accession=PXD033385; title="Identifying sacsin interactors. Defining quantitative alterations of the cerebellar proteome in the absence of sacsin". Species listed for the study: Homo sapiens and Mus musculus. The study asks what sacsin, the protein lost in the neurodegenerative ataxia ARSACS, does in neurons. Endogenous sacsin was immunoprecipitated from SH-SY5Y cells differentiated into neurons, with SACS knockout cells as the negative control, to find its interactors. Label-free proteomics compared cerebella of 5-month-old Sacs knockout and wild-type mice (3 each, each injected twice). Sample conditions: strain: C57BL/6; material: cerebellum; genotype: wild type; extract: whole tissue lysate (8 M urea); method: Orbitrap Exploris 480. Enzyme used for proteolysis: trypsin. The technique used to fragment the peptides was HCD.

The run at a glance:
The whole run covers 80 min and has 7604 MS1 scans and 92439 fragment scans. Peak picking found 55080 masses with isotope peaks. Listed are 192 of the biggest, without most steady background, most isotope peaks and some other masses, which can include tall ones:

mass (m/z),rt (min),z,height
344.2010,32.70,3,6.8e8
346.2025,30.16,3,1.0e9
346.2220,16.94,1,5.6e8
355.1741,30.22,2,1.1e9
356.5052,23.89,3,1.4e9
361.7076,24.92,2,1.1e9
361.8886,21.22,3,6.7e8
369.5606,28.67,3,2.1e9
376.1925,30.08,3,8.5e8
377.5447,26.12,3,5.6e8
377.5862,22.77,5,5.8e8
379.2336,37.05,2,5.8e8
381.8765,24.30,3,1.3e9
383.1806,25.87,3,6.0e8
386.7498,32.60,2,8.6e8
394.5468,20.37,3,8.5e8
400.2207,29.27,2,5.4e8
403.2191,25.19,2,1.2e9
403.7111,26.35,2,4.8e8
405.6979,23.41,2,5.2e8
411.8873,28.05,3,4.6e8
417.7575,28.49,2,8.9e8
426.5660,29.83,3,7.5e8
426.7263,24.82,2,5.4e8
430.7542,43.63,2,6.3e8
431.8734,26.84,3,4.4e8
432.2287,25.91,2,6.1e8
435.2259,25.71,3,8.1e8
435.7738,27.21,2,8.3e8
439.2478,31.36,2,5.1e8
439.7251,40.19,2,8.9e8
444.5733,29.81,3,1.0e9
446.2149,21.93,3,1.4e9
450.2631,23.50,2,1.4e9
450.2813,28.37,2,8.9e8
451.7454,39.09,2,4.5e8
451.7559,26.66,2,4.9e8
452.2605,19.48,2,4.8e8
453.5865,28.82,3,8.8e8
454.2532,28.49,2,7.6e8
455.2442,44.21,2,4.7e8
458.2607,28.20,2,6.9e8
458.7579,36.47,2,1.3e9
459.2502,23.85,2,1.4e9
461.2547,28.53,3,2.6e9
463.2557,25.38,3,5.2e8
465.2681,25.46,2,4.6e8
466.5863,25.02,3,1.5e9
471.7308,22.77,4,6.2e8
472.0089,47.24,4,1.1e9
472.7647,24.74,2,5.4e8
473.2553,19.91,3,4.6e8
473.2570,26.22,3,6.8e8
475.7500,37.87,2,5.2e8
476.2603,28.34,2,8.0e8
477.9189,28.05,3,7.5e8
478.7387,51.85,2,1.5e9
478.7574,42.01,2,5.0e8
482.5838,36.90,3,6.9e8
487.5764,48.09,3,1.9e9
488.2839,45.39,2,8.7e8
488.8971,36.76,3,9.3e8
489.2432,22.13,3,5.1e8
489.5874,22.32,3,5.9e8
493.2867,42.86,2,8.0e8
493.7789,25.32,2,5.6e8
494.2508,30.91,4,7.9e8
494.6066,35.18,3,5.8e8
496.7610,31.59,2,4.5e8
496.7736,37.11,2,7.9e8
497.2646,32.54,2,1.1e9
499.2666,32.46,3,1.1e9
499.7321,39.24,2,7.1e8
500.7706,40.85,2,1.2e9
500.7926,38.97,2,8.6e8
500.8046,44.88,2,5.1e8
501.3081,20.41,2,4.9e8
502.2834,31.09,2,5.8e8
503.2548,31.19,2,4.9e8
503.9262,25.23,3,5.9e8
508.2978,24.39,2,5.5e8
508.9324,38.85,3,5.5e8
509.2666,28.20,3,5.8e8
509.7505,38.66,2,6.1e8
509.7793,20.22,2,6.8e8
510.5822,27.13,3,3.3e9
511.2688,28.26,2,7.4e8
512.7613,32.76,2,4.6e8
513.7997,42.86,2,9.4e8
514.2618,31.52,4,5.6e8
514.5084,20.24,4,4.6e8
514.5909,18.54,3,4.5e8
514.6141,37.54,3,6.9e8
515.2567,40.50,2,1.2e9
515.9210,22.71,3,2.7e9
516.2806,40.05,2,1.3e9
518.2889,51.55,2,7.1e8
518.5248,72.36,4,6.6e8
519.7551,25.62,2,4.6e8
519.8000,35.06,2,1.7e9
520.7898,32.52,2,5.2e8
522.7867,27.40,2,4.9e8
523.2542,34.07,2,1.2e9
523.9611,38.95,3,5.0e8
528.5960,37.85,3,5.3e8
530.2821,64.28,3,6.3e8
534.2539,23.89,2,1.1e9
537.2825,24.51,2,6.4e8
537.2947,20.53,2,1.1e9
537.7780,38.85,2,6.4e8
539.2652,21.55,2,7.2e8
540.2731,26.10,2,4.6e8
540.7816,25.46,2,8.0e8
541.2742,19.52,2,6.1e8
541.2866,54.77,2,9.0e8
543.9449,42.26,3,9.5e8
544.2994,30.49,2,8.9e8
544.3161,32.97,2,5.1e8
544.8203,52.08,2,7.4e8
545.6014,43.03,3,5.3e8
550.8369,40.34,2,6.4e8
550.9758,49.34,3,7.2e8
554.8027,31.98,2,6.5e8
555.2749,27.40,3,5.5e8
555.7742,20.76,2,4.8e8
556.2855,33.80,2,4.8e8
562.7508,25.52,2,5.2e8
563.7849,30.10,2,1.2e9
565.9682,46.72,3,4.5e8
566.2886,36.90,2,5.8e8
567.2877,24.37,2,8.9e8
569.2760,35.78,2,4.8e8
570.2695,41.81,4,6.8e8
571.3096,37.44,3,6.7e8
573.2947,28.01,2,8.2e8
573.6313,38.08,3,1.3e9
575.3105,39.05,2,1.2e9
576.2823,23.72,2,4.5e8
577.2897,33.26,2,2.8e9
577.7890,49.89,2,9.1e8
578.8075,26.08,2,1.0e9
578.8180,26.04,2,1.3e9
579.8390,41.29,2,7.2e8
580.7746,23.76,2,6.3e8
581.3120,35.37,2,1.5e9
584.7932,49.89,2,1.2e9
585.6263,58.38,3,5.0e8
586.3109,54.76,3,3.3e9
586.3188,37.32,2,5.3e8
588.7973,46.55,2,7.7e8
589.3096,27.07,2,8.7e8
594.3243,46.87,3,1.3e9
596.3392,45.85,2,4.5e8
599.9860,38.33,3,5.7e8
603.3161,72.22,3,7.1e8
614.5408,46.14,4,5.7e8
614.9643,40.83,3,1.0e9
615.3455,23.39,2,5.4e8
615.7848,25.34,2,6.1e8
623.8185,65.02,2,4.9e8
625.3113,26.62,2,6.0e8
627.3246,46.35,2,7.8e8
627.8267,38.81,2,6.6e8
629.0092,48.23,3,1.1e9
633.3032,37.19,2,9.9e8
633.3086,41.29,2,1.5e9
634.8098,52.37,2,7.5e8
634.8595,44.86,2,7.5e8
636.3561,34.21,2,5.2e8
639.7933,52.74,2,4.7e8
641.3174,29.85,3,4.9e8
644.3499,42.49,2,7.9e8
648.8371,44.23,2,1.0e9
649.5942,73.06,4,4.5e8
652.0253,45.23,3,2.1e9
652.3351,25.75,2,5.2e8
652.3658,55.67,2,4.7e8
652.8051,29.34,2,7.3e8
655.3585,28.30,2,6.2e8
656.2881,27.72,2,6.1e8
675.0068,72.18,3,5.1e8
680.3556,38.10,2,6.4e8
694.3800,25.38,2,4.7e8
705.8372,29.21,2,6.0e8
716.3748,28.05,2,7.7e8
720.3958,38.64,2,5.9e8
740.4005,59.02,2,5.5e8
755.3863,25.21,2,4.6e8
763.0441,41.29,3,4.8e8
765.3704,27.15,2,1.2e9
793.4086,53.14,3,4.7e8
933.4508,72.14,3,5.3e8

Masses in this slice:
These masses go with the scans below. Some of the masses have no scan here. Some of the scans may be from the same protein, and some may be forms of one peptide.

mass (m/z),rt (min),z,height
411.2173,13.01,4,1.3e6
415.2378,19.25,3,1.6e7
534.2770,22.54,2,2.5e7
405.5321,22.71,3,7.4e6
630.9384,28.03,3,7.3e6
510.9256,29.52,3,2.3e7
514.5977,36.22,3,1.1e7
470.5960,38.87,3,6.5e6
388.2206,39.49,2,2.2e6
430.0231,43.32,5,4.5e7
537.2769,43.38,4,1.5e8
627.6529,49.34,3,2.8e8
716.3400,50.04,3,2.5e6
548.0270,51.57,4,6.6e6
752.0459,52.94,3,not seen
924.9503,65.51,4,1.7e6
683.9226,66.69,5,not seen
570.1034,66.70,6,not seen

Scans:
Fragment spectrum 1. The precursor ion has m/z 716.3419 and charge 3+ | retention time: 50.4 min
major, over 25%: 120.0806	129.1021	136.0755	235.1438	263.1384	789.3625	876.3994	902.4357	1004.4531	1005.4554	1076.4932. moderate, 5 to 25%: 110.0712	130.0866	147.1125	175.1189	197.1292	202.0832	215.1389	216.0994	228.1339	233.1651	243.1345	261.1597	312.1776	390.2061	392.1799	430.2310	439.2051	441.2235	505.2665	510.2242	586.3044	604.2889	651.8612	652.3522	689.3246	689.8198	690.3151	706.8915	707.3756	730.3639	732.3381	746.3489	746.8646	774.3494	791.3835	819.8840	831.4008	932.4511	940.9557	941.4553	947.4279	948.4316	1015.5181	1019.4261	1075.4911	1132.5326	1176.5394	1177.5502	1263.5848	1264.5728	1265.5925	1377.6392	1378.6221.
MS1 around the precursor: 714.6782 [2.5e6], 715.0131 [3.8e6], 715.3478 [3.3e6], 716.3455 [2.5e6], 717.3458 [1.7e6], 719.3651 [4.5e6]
Peptide candidates:
1. SQKWDEMNILATYHPADK 0.99
Protein: Protein phosphatase inhibitor 2 (Ppp1r2, Q9DCL8)
Peak assignments: 110.07 imm H; 129.10 y1-H2O; 130.09 y1-NH3; 136.08 imm Y; 147.11 y1; 216.10 b2; 430.23 y4; 510.22 b8^2; 730.36 y6; 746.35 a6; 774.35 b6; 831.40 y7; 902.44 y8; 1015.52 y9; 1019.43 b8

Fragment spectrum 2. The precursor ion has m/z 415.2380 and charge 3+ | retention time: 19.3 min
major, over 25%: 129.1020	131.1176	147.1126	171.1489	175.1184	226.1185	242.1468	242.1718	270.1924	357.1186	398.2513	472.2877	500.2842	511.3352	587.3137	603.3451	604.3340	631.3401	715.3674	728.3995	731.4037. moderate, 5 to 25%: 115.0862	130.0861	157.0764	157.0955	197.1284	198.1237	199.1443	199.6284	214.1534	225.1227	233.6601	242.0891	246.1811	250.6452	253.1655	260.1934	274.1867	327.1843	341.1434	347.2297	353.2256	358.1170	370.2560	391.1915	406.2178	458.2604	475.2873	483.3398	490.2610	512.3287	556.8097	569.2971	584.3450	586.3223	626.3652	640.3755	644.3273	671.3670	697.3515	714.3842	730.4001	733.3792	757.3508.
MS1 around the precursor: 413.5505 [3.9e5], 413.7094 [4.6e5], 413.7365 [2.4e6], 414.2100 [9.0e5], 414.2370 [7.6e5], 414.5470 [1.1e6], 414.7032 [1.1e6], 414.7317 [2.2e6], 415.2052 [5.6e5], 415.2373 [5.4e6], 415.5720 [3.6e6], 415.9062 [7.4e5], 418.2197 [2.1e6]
Peptide candidates:
1. LRQIEEQTVK 0.99
Protein: Radixin (Rdx, P26043)
Peak assignments: 129.10 y1-H2O; 130.09 y1-NH3; 147.11 y1; 199.63 b3^2; 246.18 y2; 253.17 b2-NH3; 270.19 b2; 347.23 y3; 370.26 a3; 398.25 b3; 458.26 y4-NH3; 475.29 y4; 483.34 a4; 511.34 b4; 556.81 y9-H2O^2; 586.32 y5-H2O; 604.33 y5; 640.38 b5; 715.37 y6-H2O; 733.38 y6

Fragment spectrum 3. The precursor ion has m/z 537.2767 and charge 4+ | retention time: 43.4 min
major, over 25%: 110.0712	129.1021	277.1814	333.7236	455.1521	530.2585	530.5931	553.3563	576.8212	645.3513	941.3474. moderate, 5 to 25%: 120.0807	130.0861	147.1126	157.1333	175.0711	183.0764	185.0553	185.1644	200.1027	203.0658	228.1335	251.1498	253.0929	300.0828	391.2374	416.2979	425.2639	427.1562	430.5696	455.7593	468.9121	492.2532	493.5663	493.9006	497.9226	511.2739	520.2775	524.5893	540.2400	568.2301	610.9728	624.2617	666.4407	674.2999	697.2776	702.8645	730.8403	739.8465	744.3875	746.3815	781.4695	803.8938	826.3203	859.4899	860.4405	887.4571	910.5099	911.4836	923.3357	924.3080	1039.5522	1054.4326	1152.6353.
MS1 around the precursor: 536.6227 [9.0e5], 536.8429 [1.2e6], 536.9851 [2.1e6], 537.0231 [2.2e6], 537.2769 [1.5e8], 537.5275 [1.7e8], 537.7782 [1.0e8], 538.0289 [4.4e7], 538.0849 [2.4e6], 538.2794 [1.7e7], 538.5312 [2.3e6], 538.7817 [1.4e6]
Peptide candidates:
1. AQVQLDSDHLEEDIHRLK 0.99
Protein: Neurofilament medium polypeptide (Nefm, P08553)
Peak assignments: 110.07 imm H; 129.10 y1-H2O; 130.09 y1-NH3; 147.11 y1; 175.07 int DS-CO; 183.08 b2-NH3; 185.06 int DS-H2O; 200.10 b2; 203.07 int DS; 228.13 int QV; 251.15 int HL; 253.09 int DH; 277.18 y4^2; 333.72 y5^2; 391.24 y6^2; 416.30 y3; 430.57 y10^3; 455.15 int DSDH; 455.76 y7^2; 468.91 y11^3; 497.92 y12^3; 511.27 y8-H2O^2; 520.28 y8^2; 553.36 y4; 576.82 y9^2; 645.35 y10^2; 666.44 y5; 702.86 y11^2; 746.38 y12^2; 781.47 y6; 803.89 y13^2; 860.44 y14^2; 910.51 y7; 1039.55 y8; 1152.64 y9

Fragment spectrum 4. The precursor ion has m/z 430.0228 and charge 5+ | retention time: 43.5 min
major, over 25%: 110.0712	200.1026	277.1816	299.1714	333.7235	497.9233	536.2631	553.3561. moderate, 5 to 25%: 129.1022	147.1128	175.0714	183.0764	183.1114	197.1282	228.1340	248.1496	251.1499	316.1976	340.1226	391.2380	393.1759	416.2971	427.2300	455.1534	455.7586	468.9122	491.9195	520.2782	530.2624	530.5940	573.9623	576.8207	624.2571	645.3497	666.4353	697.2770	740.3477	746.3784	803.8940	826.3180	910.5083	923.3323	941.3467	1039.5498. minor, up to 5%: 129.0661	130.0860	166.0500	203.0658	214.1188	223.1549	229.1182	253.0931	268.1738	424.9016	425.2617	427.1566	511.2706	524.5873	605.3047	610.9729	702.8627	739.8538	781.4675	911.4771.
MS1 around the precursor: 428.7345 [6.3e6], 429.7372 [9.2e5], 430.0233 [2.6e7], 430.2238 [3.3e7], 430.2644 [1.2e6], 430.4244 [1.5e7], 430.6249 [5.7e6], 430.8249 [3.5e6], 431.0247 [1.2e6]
Same neutral mass as scan 3, at another charge and at about the same time. The peaks in common include that scan's y8^2, y9^2, y10^2, y11^2, y11^3, y12^2, y12^3 and y13^2.
Peptide candidates:
1. AQVQLDSDHLEEDIHRLK 0.99
Protein: Neurofilament medium polypeptide (Nefm, P08553)
Peak assignments: 110.07 imm H; 129.10 y1-H2O; 130.09 y1-NH3; 147.11 y1; 175.07 int DS-CO; 183.08 b2-NH3; 200.10 b2; 203.07 int DS; 223.15 int HL-CO; 228.13 int QV; 229.12 int LD; 251.15 int HL; 253.09 int DH; 277.18 y4^2; 299.17 b3; 333.72 y5^2; 340.12 int SDH; 391.24 y6^2; 416.30 y3; 427.23 b4; 455.15 int DSDH; 455.76 y7^2; 468.91 y11^3; 497.92 y12^3; 511.27 y8-H2O^2; 520.28 y8^2; 536.26 y13^3; 553.36 y4; 573.96 y14^3; 576.82 y9^2; 645.35 y10^2; 666.44 y5; 702.86 y11^2; 746.38 y12^2; 781.47 y6; 803.89 y13^2; 910.51 y7; 1039.55 y8

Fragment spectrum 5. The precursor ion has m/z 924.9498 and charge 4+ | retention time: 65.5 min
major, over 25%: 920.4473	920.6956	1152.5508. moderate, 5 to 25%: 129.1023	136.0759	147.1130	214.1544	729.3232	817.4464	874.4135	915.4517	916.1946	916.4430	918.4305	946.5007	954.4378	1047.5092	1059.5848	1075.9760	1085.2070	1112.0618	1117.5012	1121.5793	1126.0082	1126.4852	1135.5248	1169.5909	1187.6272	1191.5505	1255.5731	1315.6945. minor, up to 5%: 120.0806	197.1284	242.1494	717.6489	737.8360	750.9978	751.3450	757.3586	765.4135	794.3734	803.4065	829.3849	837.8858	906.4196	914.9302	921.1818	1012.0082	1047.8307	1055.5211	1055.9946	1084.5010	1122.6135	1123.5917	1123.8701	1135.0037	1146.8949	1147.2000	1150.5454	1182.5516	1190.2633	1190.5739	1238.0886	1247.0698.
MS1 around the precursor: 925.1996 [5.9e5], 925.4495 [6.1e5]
Peptide candidates:
1. QLSDIEERHNHDLSSYQDTIQQLENELRGTK 0.99
Protein: Neurofilament medium polypeptide (Nefm, P08553)
Peak assignments: 129.10 y1-H2O; 136.08 imm Y; 147.11 y1; 214.15 a2; 242.15 b2; 729.32 b12-NH3^2; 737.84 b12^2; 765.41 y13^2; 794.37 b13^2; 817.45 y7; 829.38 b14-NH3^2; 837.89 b14^2; 920.45 precursor-H2O^4; 920.70 precursor-NH3^4; 946.50 y8; 954.44 b8-NH3; 1012.01 y17^2; 1047.51 y26^3; 1055.52 y18^2; 1059.58 y9; 1075.98 b18-NH3^2; 1084.50 b18^2; 1085.21 y27^3; 1112.06 y19^2; 1126.01 b19-H2O^2; 1126.49 b19-NH3^2; 1135.00 b19^2; 1150.55 b29^3; 1152.55 y29^3; 1169.59 y20^2; 1182.55 b20-H2O^2; 1187.63 y10; 1190.26 y30^3; 1191.55 b20^2; 1238.09 y21^2; 1247.07 b21-NH3^2; 1255.57 b21^2; 1315.69 y11

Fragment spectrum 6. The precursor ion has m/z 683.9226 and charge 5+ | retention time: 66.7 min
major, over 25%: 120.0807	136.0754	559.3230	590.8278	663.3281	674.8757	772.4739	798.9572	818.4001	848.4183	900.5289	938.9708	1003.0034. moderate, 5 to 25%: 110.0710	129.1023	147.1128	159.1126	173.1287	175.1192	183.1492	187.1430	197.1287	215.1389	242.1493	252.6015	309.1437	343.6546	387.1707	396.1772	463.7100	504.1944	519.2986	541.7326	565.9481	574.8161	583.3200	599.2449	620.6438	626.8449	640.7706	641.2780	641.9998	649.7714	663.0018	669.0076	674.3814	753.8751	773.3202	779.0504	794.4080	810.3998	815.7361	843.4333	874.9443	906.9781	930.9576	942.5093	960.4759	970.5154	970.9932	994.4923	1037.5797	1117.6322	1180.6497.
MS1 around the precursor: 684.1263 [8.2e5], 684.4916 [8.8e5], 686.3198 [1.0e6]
Peptide candidates:
1. HNHDLSSYQDTIQQLENELRGTKWEM(ox)AR 0.90
Protein: Neurofilament medium polypeptide (Nefm, P08553)
Peak assignments: 110.07 imm H; 136.08 imm Y; 175.12 y1; 252.60 b4^2; 309.14 b5^2; 343.65 b6-H2O^2; 387.17 b7-H2O^2; 396.18 b7^2; 504.19 b4; 541.73 b9^2; 599.24 b10^2; 640.77 b11-H2O^2; 641.28 b11-H2O^2 M+1; 649.77 b11^2; 669.01 y16^3; 753.88 y12^2; 818.40 y13^2; 874.94 y14^2; 906.98 y15-CH4SO^2; 938.97 y15^2; 994.49 y8; 1003.00 y16^2

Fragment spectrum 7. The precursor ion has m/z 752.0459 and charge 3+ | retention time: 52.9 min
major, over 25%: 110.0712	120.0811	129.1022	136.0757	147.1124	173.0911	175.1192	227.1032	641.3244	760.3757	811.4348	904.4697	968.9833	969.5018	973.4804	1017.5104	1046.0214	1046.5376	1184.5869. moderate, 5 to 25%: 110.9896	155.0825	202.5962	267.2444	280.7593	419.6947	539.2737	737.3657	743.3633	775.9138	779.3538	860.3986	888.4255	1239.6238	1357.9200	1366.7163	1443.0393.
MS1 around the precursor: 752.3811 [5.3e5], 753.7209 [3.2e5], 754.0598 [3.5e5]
Peptide candidates:
1. YGPEWARLPPAQQDEIIDR 0.99
Protein: Uncharacterized protein C1orf198 homolog (Q8C3W1) (or a close relative)
Peak assignments: 136.08 imm Y; 175.12 y1; 227.10 int PE; 641.32 y11^2; 743.36 y6-NH3; 760.38 y6; 775.91 y13^2; 811.43 y14^2; 860.40 b7; 888.43 y7; 904.47 y15^2; 968.98 y16^2; 973.48 b8; 1017.51 y17^2; 1046.02 y18^2; 1184.59 y10; 1366.72 b12

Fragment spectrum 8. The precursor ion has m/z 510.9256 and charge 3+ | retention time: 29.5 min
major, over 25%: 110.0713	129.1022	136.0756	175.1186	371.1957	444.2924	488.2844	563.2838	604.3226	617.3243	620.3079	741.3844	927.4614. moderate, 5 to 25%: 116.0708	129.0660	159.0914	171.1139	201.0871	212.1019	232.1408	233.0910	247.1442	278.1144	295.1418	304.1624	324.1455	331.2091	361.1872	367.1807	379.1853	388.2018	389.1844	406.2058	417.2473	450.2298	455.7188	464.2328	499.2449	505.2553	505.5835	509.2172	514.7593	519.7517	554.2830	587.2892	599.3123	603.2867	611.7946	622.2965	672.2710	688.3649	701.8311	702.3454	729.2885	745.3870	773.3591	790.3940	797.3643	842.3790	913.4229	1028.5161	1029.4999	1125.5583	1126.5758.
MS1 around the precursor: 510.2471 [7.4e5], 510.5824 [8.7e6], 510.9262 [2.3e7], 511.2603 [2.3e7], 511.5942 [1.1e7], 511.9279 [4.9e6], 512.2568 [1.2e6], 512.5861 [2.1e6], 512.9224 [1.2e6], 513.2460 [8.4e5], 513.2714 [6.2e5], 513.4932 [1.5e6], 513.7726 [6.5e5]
Peptide candidates:
1. KYNPTWHC(cam)IVGR 0.99
Protein: Dynein light chain 2, cytoplasmic (Dynll2, Q9D0M5) (or a close relative)
Peak assignments: 110.07 imm H; 136.08 imm Y; 159.09 imm W; 175.12 y1; 212.10 int NP; 232.14 y2; 278.11 int YN; 324.15 int WH; 331.21 y3; 371.20 y6^2; 388.20 b3-H2O; 389.18 b3-NH3; 406.21 b3; 444.29 y4; 455.72 b7-NH3^2; 464.23 b7^2; 505.26 precursor-NH3^3; 514.76 y8^2; 554.28 y9-H2O^2; 563.28 y9^2; 587.29 b5-NH3; 604.32 y5; 611.79 y10-NH3^2; 620.31 y10^2; 701.83 y11^2; 741.38 y6; 773.36 b6-NH3; 790.39 b6; 927.46 b7; 1028.52 y8; 1125.56 y9

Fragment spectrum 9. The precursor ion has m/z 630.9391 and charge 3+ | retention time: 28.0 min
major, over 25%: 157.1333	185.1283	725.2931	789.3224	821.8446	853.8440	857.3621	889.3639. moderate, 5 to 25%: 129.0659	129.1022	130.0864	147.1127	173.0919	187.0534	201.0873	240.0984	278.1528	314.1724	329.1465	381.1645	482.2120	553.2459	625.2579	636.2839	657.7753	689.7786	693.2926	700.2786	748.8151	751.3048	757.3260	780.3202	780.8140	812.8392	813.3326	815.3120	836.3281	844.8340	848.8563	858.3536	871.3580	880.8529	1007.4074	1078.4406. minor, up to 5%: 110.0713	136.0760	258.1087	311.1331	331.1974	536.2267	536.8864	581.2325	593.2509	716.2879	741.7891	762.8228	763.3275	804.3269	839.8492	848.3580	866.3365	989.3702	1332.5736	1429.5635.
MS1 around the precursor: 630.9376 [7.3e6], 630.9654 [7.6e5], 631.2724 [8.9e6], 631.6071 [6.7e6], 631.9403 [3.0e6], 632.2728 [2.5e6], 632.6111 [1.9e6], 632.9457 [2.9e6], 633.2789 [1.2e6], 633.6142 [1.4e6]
Peptide candidates:
1. LAEQAERYDDM(ox)ATCMK 0.99
Protein: 14-3-3 protein theta (Ywhaq, P68254)
Peak assignments: 129.10 y1-H2O; 130.09 y1-NH3; 136.08 imm Y; 147.11 y1; 157.13 a2; 173.09 int AT; 185.13 b2; 201.09 int AE; 240.10 int EQ-H2O; 258.11 int EQ; 278.15 y2; 311.13 int AEQ-H2O; 314.17 b3; 329.15 int AEQ; 381.16 y3; 482.21 y4; 536.23 y5-NH3; 553.25 y5; 593.25 y10-CH4SO^2; 625.26 y10^2; 636.28 y6-CH4SO; 657.78 y11-CH4SO^2; 689.78 y11^2; 693.29 y12-CH4SO^2; 700.28 y6; 716.29 y12-H2O^2; 725.29 y12^2; 757.33 y13-CH4SO^2; 780.32 y13-H2O^2; 780.81 y13-NH3^2; 789.32 y13^2; 815.31 y7; 821.84 y14-CH4SO^2; 844.83 y14-H2O^2; 853.84 y14^2; 857.36 y15-CH4SO^2; 866.34 y8-CH4SO; 880.85 y15-NH3^2; 889.36 y15^2

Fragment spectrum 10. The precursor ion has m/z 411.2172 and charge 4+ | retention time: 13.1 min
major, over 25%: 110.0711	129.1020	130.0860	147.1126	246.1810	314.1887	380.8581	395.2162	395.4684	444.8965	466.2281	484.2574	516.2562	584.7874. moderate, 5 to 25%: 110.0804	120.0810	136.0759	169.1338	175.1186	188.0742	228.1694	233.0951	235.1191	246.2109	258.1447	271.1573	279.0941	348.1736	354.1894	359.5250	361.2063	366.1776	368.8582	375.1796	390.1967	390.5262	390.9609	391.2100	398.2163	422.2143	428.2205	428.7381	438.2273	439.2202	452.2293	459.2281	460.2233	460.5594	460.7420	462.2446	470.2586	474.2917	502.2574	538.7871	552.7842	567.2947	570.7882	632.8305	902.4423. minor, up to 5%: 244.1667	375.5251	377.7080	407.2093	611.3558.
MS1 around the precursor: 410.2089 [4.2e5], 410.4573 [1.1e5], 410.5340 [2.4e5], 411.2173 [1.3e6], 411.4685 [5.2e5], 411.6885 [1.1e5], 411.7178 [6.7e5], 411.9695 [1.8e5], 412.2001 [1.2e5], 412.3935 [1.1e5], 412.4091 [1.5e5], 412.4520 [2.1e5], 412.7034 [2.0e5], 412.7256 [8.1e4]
Peptide candidates:
1. RVRENM(ox)TQHLDVK 0.99
Protein: Calcium-transporting ATPase (Atp2b4, E9Q828)
Peak assignments: 110.07 imm H; 120.08 b2-NH3^2; 129.10 y1-H2O; 130.09 y1-NH3; 147.11 y1; 228.17 y2-H2O; 246.18 y2; 361.21 y3; 366.18 int HLD; 390.20 b9^3; 395.22 precursor-CH4SO^4; 395.47 precursor-CH4SO^4 M+1; 452.23 b7^2; 466.23 b11^3; 474.29 y4; 516.26 b8^2; 584.79 b9^2; 611.36 y5

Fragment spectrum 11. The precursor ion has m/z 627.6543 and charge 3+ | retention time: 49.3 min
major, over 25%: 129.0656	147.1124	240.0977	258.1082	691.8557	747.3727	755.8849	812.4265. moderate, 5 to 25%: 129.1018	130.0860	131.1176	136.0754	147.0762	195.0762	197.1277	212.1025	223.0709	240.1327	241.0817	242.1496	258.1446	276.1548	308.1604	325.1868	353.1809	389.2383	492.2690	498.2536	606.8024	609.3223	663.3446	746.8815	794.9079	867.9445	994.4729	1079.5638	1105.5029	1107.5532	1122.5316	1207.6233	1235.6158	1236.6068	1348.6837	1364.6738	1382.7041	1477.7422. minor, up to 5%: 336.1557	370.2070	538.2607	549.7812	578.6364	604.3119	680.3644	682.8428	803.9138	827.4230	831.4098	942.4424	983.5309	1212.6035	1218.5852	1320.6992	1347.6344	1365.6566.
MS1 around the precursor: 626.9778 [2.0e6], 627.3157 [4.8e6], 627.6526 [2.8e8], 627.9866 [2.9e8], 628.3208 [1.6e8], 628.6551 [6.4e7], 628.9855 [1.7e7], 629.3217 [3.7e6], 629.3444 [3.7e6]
Peptide candidates:
1. EQLQGLNDRFAGYIEK 0.99
Protein: Neurofilament medium polypeptide (Nefm, P08553)
Peak assignments: 129.07 int AG; 129.10 y1-H2O; 130.09 y1-NH3; 136.08 imm Y; 147.11 y1; 240.10 b2-H2O; 241.08 b2-NH3; 242.15 int QL; 258.11 b2; 258.14 y2-H2O; 276.15 y2; 353.18 b3-H2O; 370.21 int QLQ; 389.24 y3; 492.27 y8^2; 538.26 b5-H2O; 549.78 y9^2; 606.80 y10^2; 609.32 y5; 663.34 y11^2; 680.36 y6; 691.86 y12^2; 746.88 y13-H2O^2; 747.37 y13-NH3^2; 755.88 y13^2; 803.91 y14-NH3^2; 812.43 y14^2; 827.42 y7; 867.94 y15-NH3^2; 983.53 y8; 1212.60 y10; 1382.70 y12

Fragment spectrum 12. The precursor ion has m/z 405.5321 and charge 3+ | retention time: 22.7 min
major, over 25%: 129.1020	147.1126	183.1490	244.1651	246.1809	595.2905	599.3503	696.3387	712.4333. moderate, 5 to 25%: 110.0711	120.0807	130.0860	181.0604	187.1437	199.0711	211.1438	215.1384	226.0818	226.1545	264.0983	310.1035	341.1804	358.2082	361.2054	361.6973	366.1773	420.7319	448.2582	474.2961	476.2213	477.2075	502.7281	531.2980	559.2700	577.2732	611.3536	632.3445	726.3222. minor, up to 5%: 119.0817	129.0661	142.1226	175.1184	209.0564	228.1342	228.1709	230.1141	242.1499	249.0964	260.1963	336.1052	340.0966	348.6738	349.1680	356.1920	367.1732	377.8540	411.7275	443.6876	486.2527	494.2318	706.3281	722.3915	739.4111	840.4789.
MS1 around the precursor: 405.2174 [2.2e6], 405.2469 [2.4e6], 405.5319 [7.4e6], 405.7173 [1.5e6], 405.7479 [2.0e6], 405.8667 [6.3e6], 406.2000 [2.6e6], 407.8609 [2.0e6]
Compared with scan 10, this peptide measures about 427.27 Da lighter. Recurring here: that scan's y1, y2, y3, y4 and y5.
Peptide candidates:
1. ENMTQHLDVK 0.99
Protein: Calcium-transporting ATPase (Atp2b4, E9Q828)
Peak assignments: 110.07 imm H; 129.10 y1-H2O; 130.09 y1-NH3; 147.11 y1; 226.08 b2-H2O; 228.17 y2-H2O; 246.18 y2; 361.21 y3; 361.70 y6-NH3^2; 366.18 int HLD; 367.17 int TQH; 411.73 y7-H2O^2; 420.73 y7^2; 474.30 y4; 486.25 y8^2; 494.23 int QHLD; 611.35 y5; 722.39 y6-NH3; 739.41 y6

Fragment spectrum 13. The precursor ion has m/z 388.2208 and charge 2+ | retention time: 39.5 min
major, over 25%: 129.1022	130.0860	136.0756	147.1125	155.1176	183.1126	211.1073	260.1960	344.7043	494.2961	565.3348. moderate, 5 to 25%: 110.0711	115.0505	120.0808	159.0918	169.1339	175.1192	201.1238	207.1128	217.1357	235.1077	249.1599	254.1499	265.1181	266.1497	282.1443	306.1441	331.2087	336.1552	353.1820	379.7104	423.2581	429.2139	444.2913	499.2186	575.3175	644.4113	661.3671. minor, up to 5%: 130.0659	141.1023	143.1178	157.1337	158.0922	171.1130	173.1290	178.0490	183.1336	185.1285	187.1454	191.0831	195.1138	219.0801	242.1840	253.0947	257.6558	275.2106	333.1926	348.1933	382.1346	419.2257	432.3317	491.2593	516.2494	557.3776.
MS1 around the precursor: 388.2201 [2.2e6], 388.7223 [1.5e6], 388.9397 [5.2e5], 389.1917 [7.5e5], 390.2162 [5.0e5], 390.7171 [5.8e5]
Peptide candidates:
1. D(-h2o)IAAYIK 0.90
Protein: Dynein light chain 2, cytoplasmic (Dynll2, Q9D0M5)
Peak assignments: 129.10 y1-H2O; 130.09 y1-NH3; 136.08 imm Y; 147.11 y1; 157.13 int IA-CO; 183.11 a2; 185.13 int IA; 207.11 int AY-CO; 211.11 b2; 235.11 int AY; 242.18 y2-H2O; 254.15 a3; 260.20 y2; 282.14 b3; 306.14 int AAY; 348.19 int AYI; 353.18 b4; 379.71 precursor-NH3^2; 419.23 int IAAY; 423.26 y3; 494.30 y4; 516.25 b5; 565.33 y5

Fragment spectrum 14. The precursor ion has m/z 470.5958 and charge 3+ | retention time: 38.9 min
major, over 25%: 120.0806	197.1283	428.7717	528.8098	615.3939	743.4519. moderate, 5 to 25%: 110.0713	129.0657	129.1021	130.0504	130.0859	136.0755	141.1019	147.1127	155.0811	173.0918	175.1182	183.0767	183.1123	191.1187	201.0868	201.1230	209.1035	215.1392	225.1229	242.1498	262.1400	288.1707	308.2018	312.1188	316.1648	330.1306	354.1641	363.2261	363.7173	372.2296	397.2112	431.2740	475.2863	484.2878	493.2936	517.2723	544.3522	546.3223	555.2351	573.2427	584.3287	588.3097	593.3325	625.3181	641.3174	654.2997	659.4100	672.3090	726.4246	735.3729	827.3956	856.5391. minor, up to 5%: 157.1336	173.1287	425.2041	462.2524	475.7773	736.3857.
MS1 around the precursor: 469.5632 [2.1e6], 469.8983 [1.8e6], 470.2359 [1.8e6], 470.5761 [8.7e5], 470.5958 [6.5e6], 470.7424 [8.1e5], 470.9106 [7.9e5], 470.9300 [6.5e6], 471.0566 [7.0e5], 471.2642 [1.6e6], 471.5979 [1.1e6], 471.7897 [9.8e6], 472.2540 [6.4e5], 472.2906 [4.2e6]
Peptide candidates:
1. (pyro)-EIEAEIQALRQK 0.75
Protein: Neurofilament medium polypeptide (Nefm, P08553), if the peptide is right
Peak assignments: 129.10 y1-H2O; 130.09 y1-NH3; 147.11 y1; 173.09 int EA-CO; 183.08 int EA-H2O; 197.13 a2; 201.09 int EA; 225.12 b2; 242.15 int IQ; 308.20 y5^2; 312.12 int EAE-H2O; 330.13 int EAE; 354.16 b3; 363.72 y6-NH3^2; 372.23 y6^2; 397.21 a4; 425.20 b4; 428.77 y7^2; 431.27 y3; 484.29 y8-H2O^2; 493.29 y8^2; 528.81 y9^2; 544.35 y4; 584.33 y10-H2O^2; 593.33 y10^2; 615.39 y5; 726.42 y6-NH3; 743.45 y6; 856.54 y7

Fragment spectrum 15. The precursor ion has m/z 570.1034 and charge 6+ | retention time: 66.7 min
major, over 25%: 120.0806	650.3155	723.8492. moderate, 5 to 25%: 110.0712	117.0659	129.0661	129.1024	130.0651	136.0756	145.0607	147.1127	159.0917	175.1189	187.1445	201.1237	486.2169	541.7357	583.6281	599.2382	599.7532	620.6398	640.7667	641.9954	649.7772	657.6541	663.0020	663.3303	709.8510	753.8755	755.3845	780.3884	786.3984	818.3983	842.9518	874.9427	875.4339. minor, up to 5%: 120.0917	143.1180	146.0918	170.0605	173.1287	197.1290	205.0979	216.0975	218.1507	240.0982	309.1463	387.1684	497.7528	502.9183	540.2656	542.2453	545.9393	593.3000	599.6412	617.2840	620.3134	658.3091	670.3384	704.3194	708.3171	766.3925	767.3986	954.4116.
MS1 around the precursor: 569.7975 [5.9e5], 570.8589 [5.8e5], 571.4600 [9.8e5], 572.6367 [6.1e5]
Same neutral mass as scan 6, at another charge and at about the same time. Shared peaks include scan 6's b5^2, b9^2, b10^2, b11^2, y1, y12^2, y13^2 and y14^2.
Peptide candidates:
1. HNHDLSSYQDTIQQLENELRGTKWEM(ox)AR 0.90
Protein: Neurofilament medium polypeptide (Nefm, P08553)
Peak assignments: 110.07 imm H; 136.08 imm Y; 159.09 imm W; 175.12 y1; 309.15 b5^2; 387.17 b7-H2O^2; 486.22 int LENE; 502.92 y12^3; 541.74 b9^2; 545.94 y13^3; 583.63 y14^3; 599.24 b10^2; 617.28 b5; 640.77 b11-H2O^2; 649.78 b11^2; 704.32 b6; 708.32 y5; 753.88 y12^2; 786.40 y13-CH4SO^2; 818.40 y13^2; 874.94 y14^2; 954.41 b8

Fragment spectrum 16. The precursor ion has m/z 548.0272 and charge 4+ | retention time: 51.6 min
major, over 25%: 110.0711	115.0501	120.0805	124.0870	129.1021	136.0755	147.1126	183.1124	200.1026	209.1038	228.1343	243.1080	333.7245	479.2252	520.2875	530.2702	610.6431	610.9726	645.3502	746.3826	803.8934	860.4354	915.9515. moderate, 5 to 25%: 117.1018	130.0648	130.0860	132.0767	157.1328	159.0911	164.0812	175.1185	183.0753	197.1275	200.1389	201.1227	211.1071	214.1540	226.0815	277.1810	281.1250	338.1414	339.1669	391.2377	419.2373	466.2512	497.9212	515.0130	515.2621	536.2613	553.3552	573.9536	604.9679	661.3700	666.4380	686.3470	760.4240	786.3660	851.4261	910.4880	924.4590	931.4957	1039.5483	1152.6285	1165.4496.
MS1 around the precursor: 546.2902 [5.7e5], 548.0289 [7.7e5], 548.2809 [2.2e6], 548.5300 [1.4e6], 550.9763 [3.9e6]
Peptide candidates:
1. (carb)-AQVQLDSDHLEEDIHRLK 0.40
Protein: Neurofilament medium polypeptide (Nefm, P08553), if the peptide is right
Peak assignments: 110.07 imm H; 115.05 b1; 129.10 y1-H2O; 130.09 y1-NH3; 147.11 y1; 200.14 y3-NH3^2; 226.08 b2-NH3; 228.13 int QV; 243.11 b2; 277.18 y4^2; 333.72 y5^2; 391.24 y6^2; 497.92 y12^3; 536.26 y13^3; 553.36 y4; 573.95 y14^3; 645.35 y10^2; 666.44 y5; 746.38 y12^2; 803.89 y13^2; 851.43 y14-H2O^2; 860.44 y14^2; 915.95 y15-NH3^2; 924.46 y15^2; 1039.55 y8; 1152.63 y9

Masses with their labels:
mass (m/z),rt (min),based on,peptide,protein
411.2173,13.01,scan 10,RVRENM(ox)TQHLDVK,Atp2b4
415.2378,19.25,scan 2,LRQIEEQTVK,Rdx
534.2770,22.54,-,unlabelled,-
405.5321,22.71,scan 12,ENMTQHLDVK,Atp2b4
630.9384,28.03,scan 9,LAEQAERYDDM(ox)ATCMK,Ywhaq
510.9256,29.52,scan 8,KYNPTWHC(cam)IVGR,Dynll2 (or a close relative)
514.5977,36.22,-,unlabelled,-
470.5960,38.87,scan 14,(pyro)-EIEAEIQALRQK (uncertain),"Nefm, if the peptide is right"
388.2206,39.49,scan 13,D(-h2o)IAAYIK,Dynll2
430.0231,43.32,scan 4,AQVQLDSDHLEEDIHRLK,Nefm
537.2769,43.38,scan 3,AQVQLDSDHLEEDIHRLK,Nefm
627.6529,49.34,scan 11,EQLQGLNDRFAGYIEK,Nefm
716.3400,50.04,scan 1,SQKWDEMNILATYHPADK,Ppp1r2
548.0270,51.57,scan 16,(carb)-AQVQLDSDHLEEDIHRLK (only a guess),"Nefm, if the peptide is right"
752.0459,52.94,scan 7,YGPEWARLPPAQQDEIIDR,Uncharacterized protein C1orf198 homolog (Q8C3W1) (or a close relative)
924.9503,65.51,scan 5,QLSDIEERHNHDLSSYQDTIQQLENELRGTK,Nefm
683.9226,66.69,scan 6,HNHDLSSYQDTIQQLENELRGTKWEM(ox)AR,Nefm
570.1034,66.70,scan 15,HNHDLSSYQDTIQQLENELRGTKWEM(ox)AR,Nefm

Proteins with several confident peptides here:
- Scans 3, 4, 5, 6, 11 and 15: 4 peptides of Neurofilament medium polypeptide (Nefm, P08553). These scans cover residues 101-116, 167-184 and 342-377 of its 848 residues. Scans 14 and 16 may belong here too.
- Scans 8 and 13: 2 peptides of Dynein light chain 2, cytoplasmic (Dynll2, Q9D0M5). These scans cover residues 37-43 and 49-60 of its 89 residues. 1 of the peptides could also come from a close relative.
- Scans 10 and 12: 2 peptides of Calcium-transporting ATPase (Atp2b4, E9Q828). These scans cover residues 1119-1131 of its 1172 residues.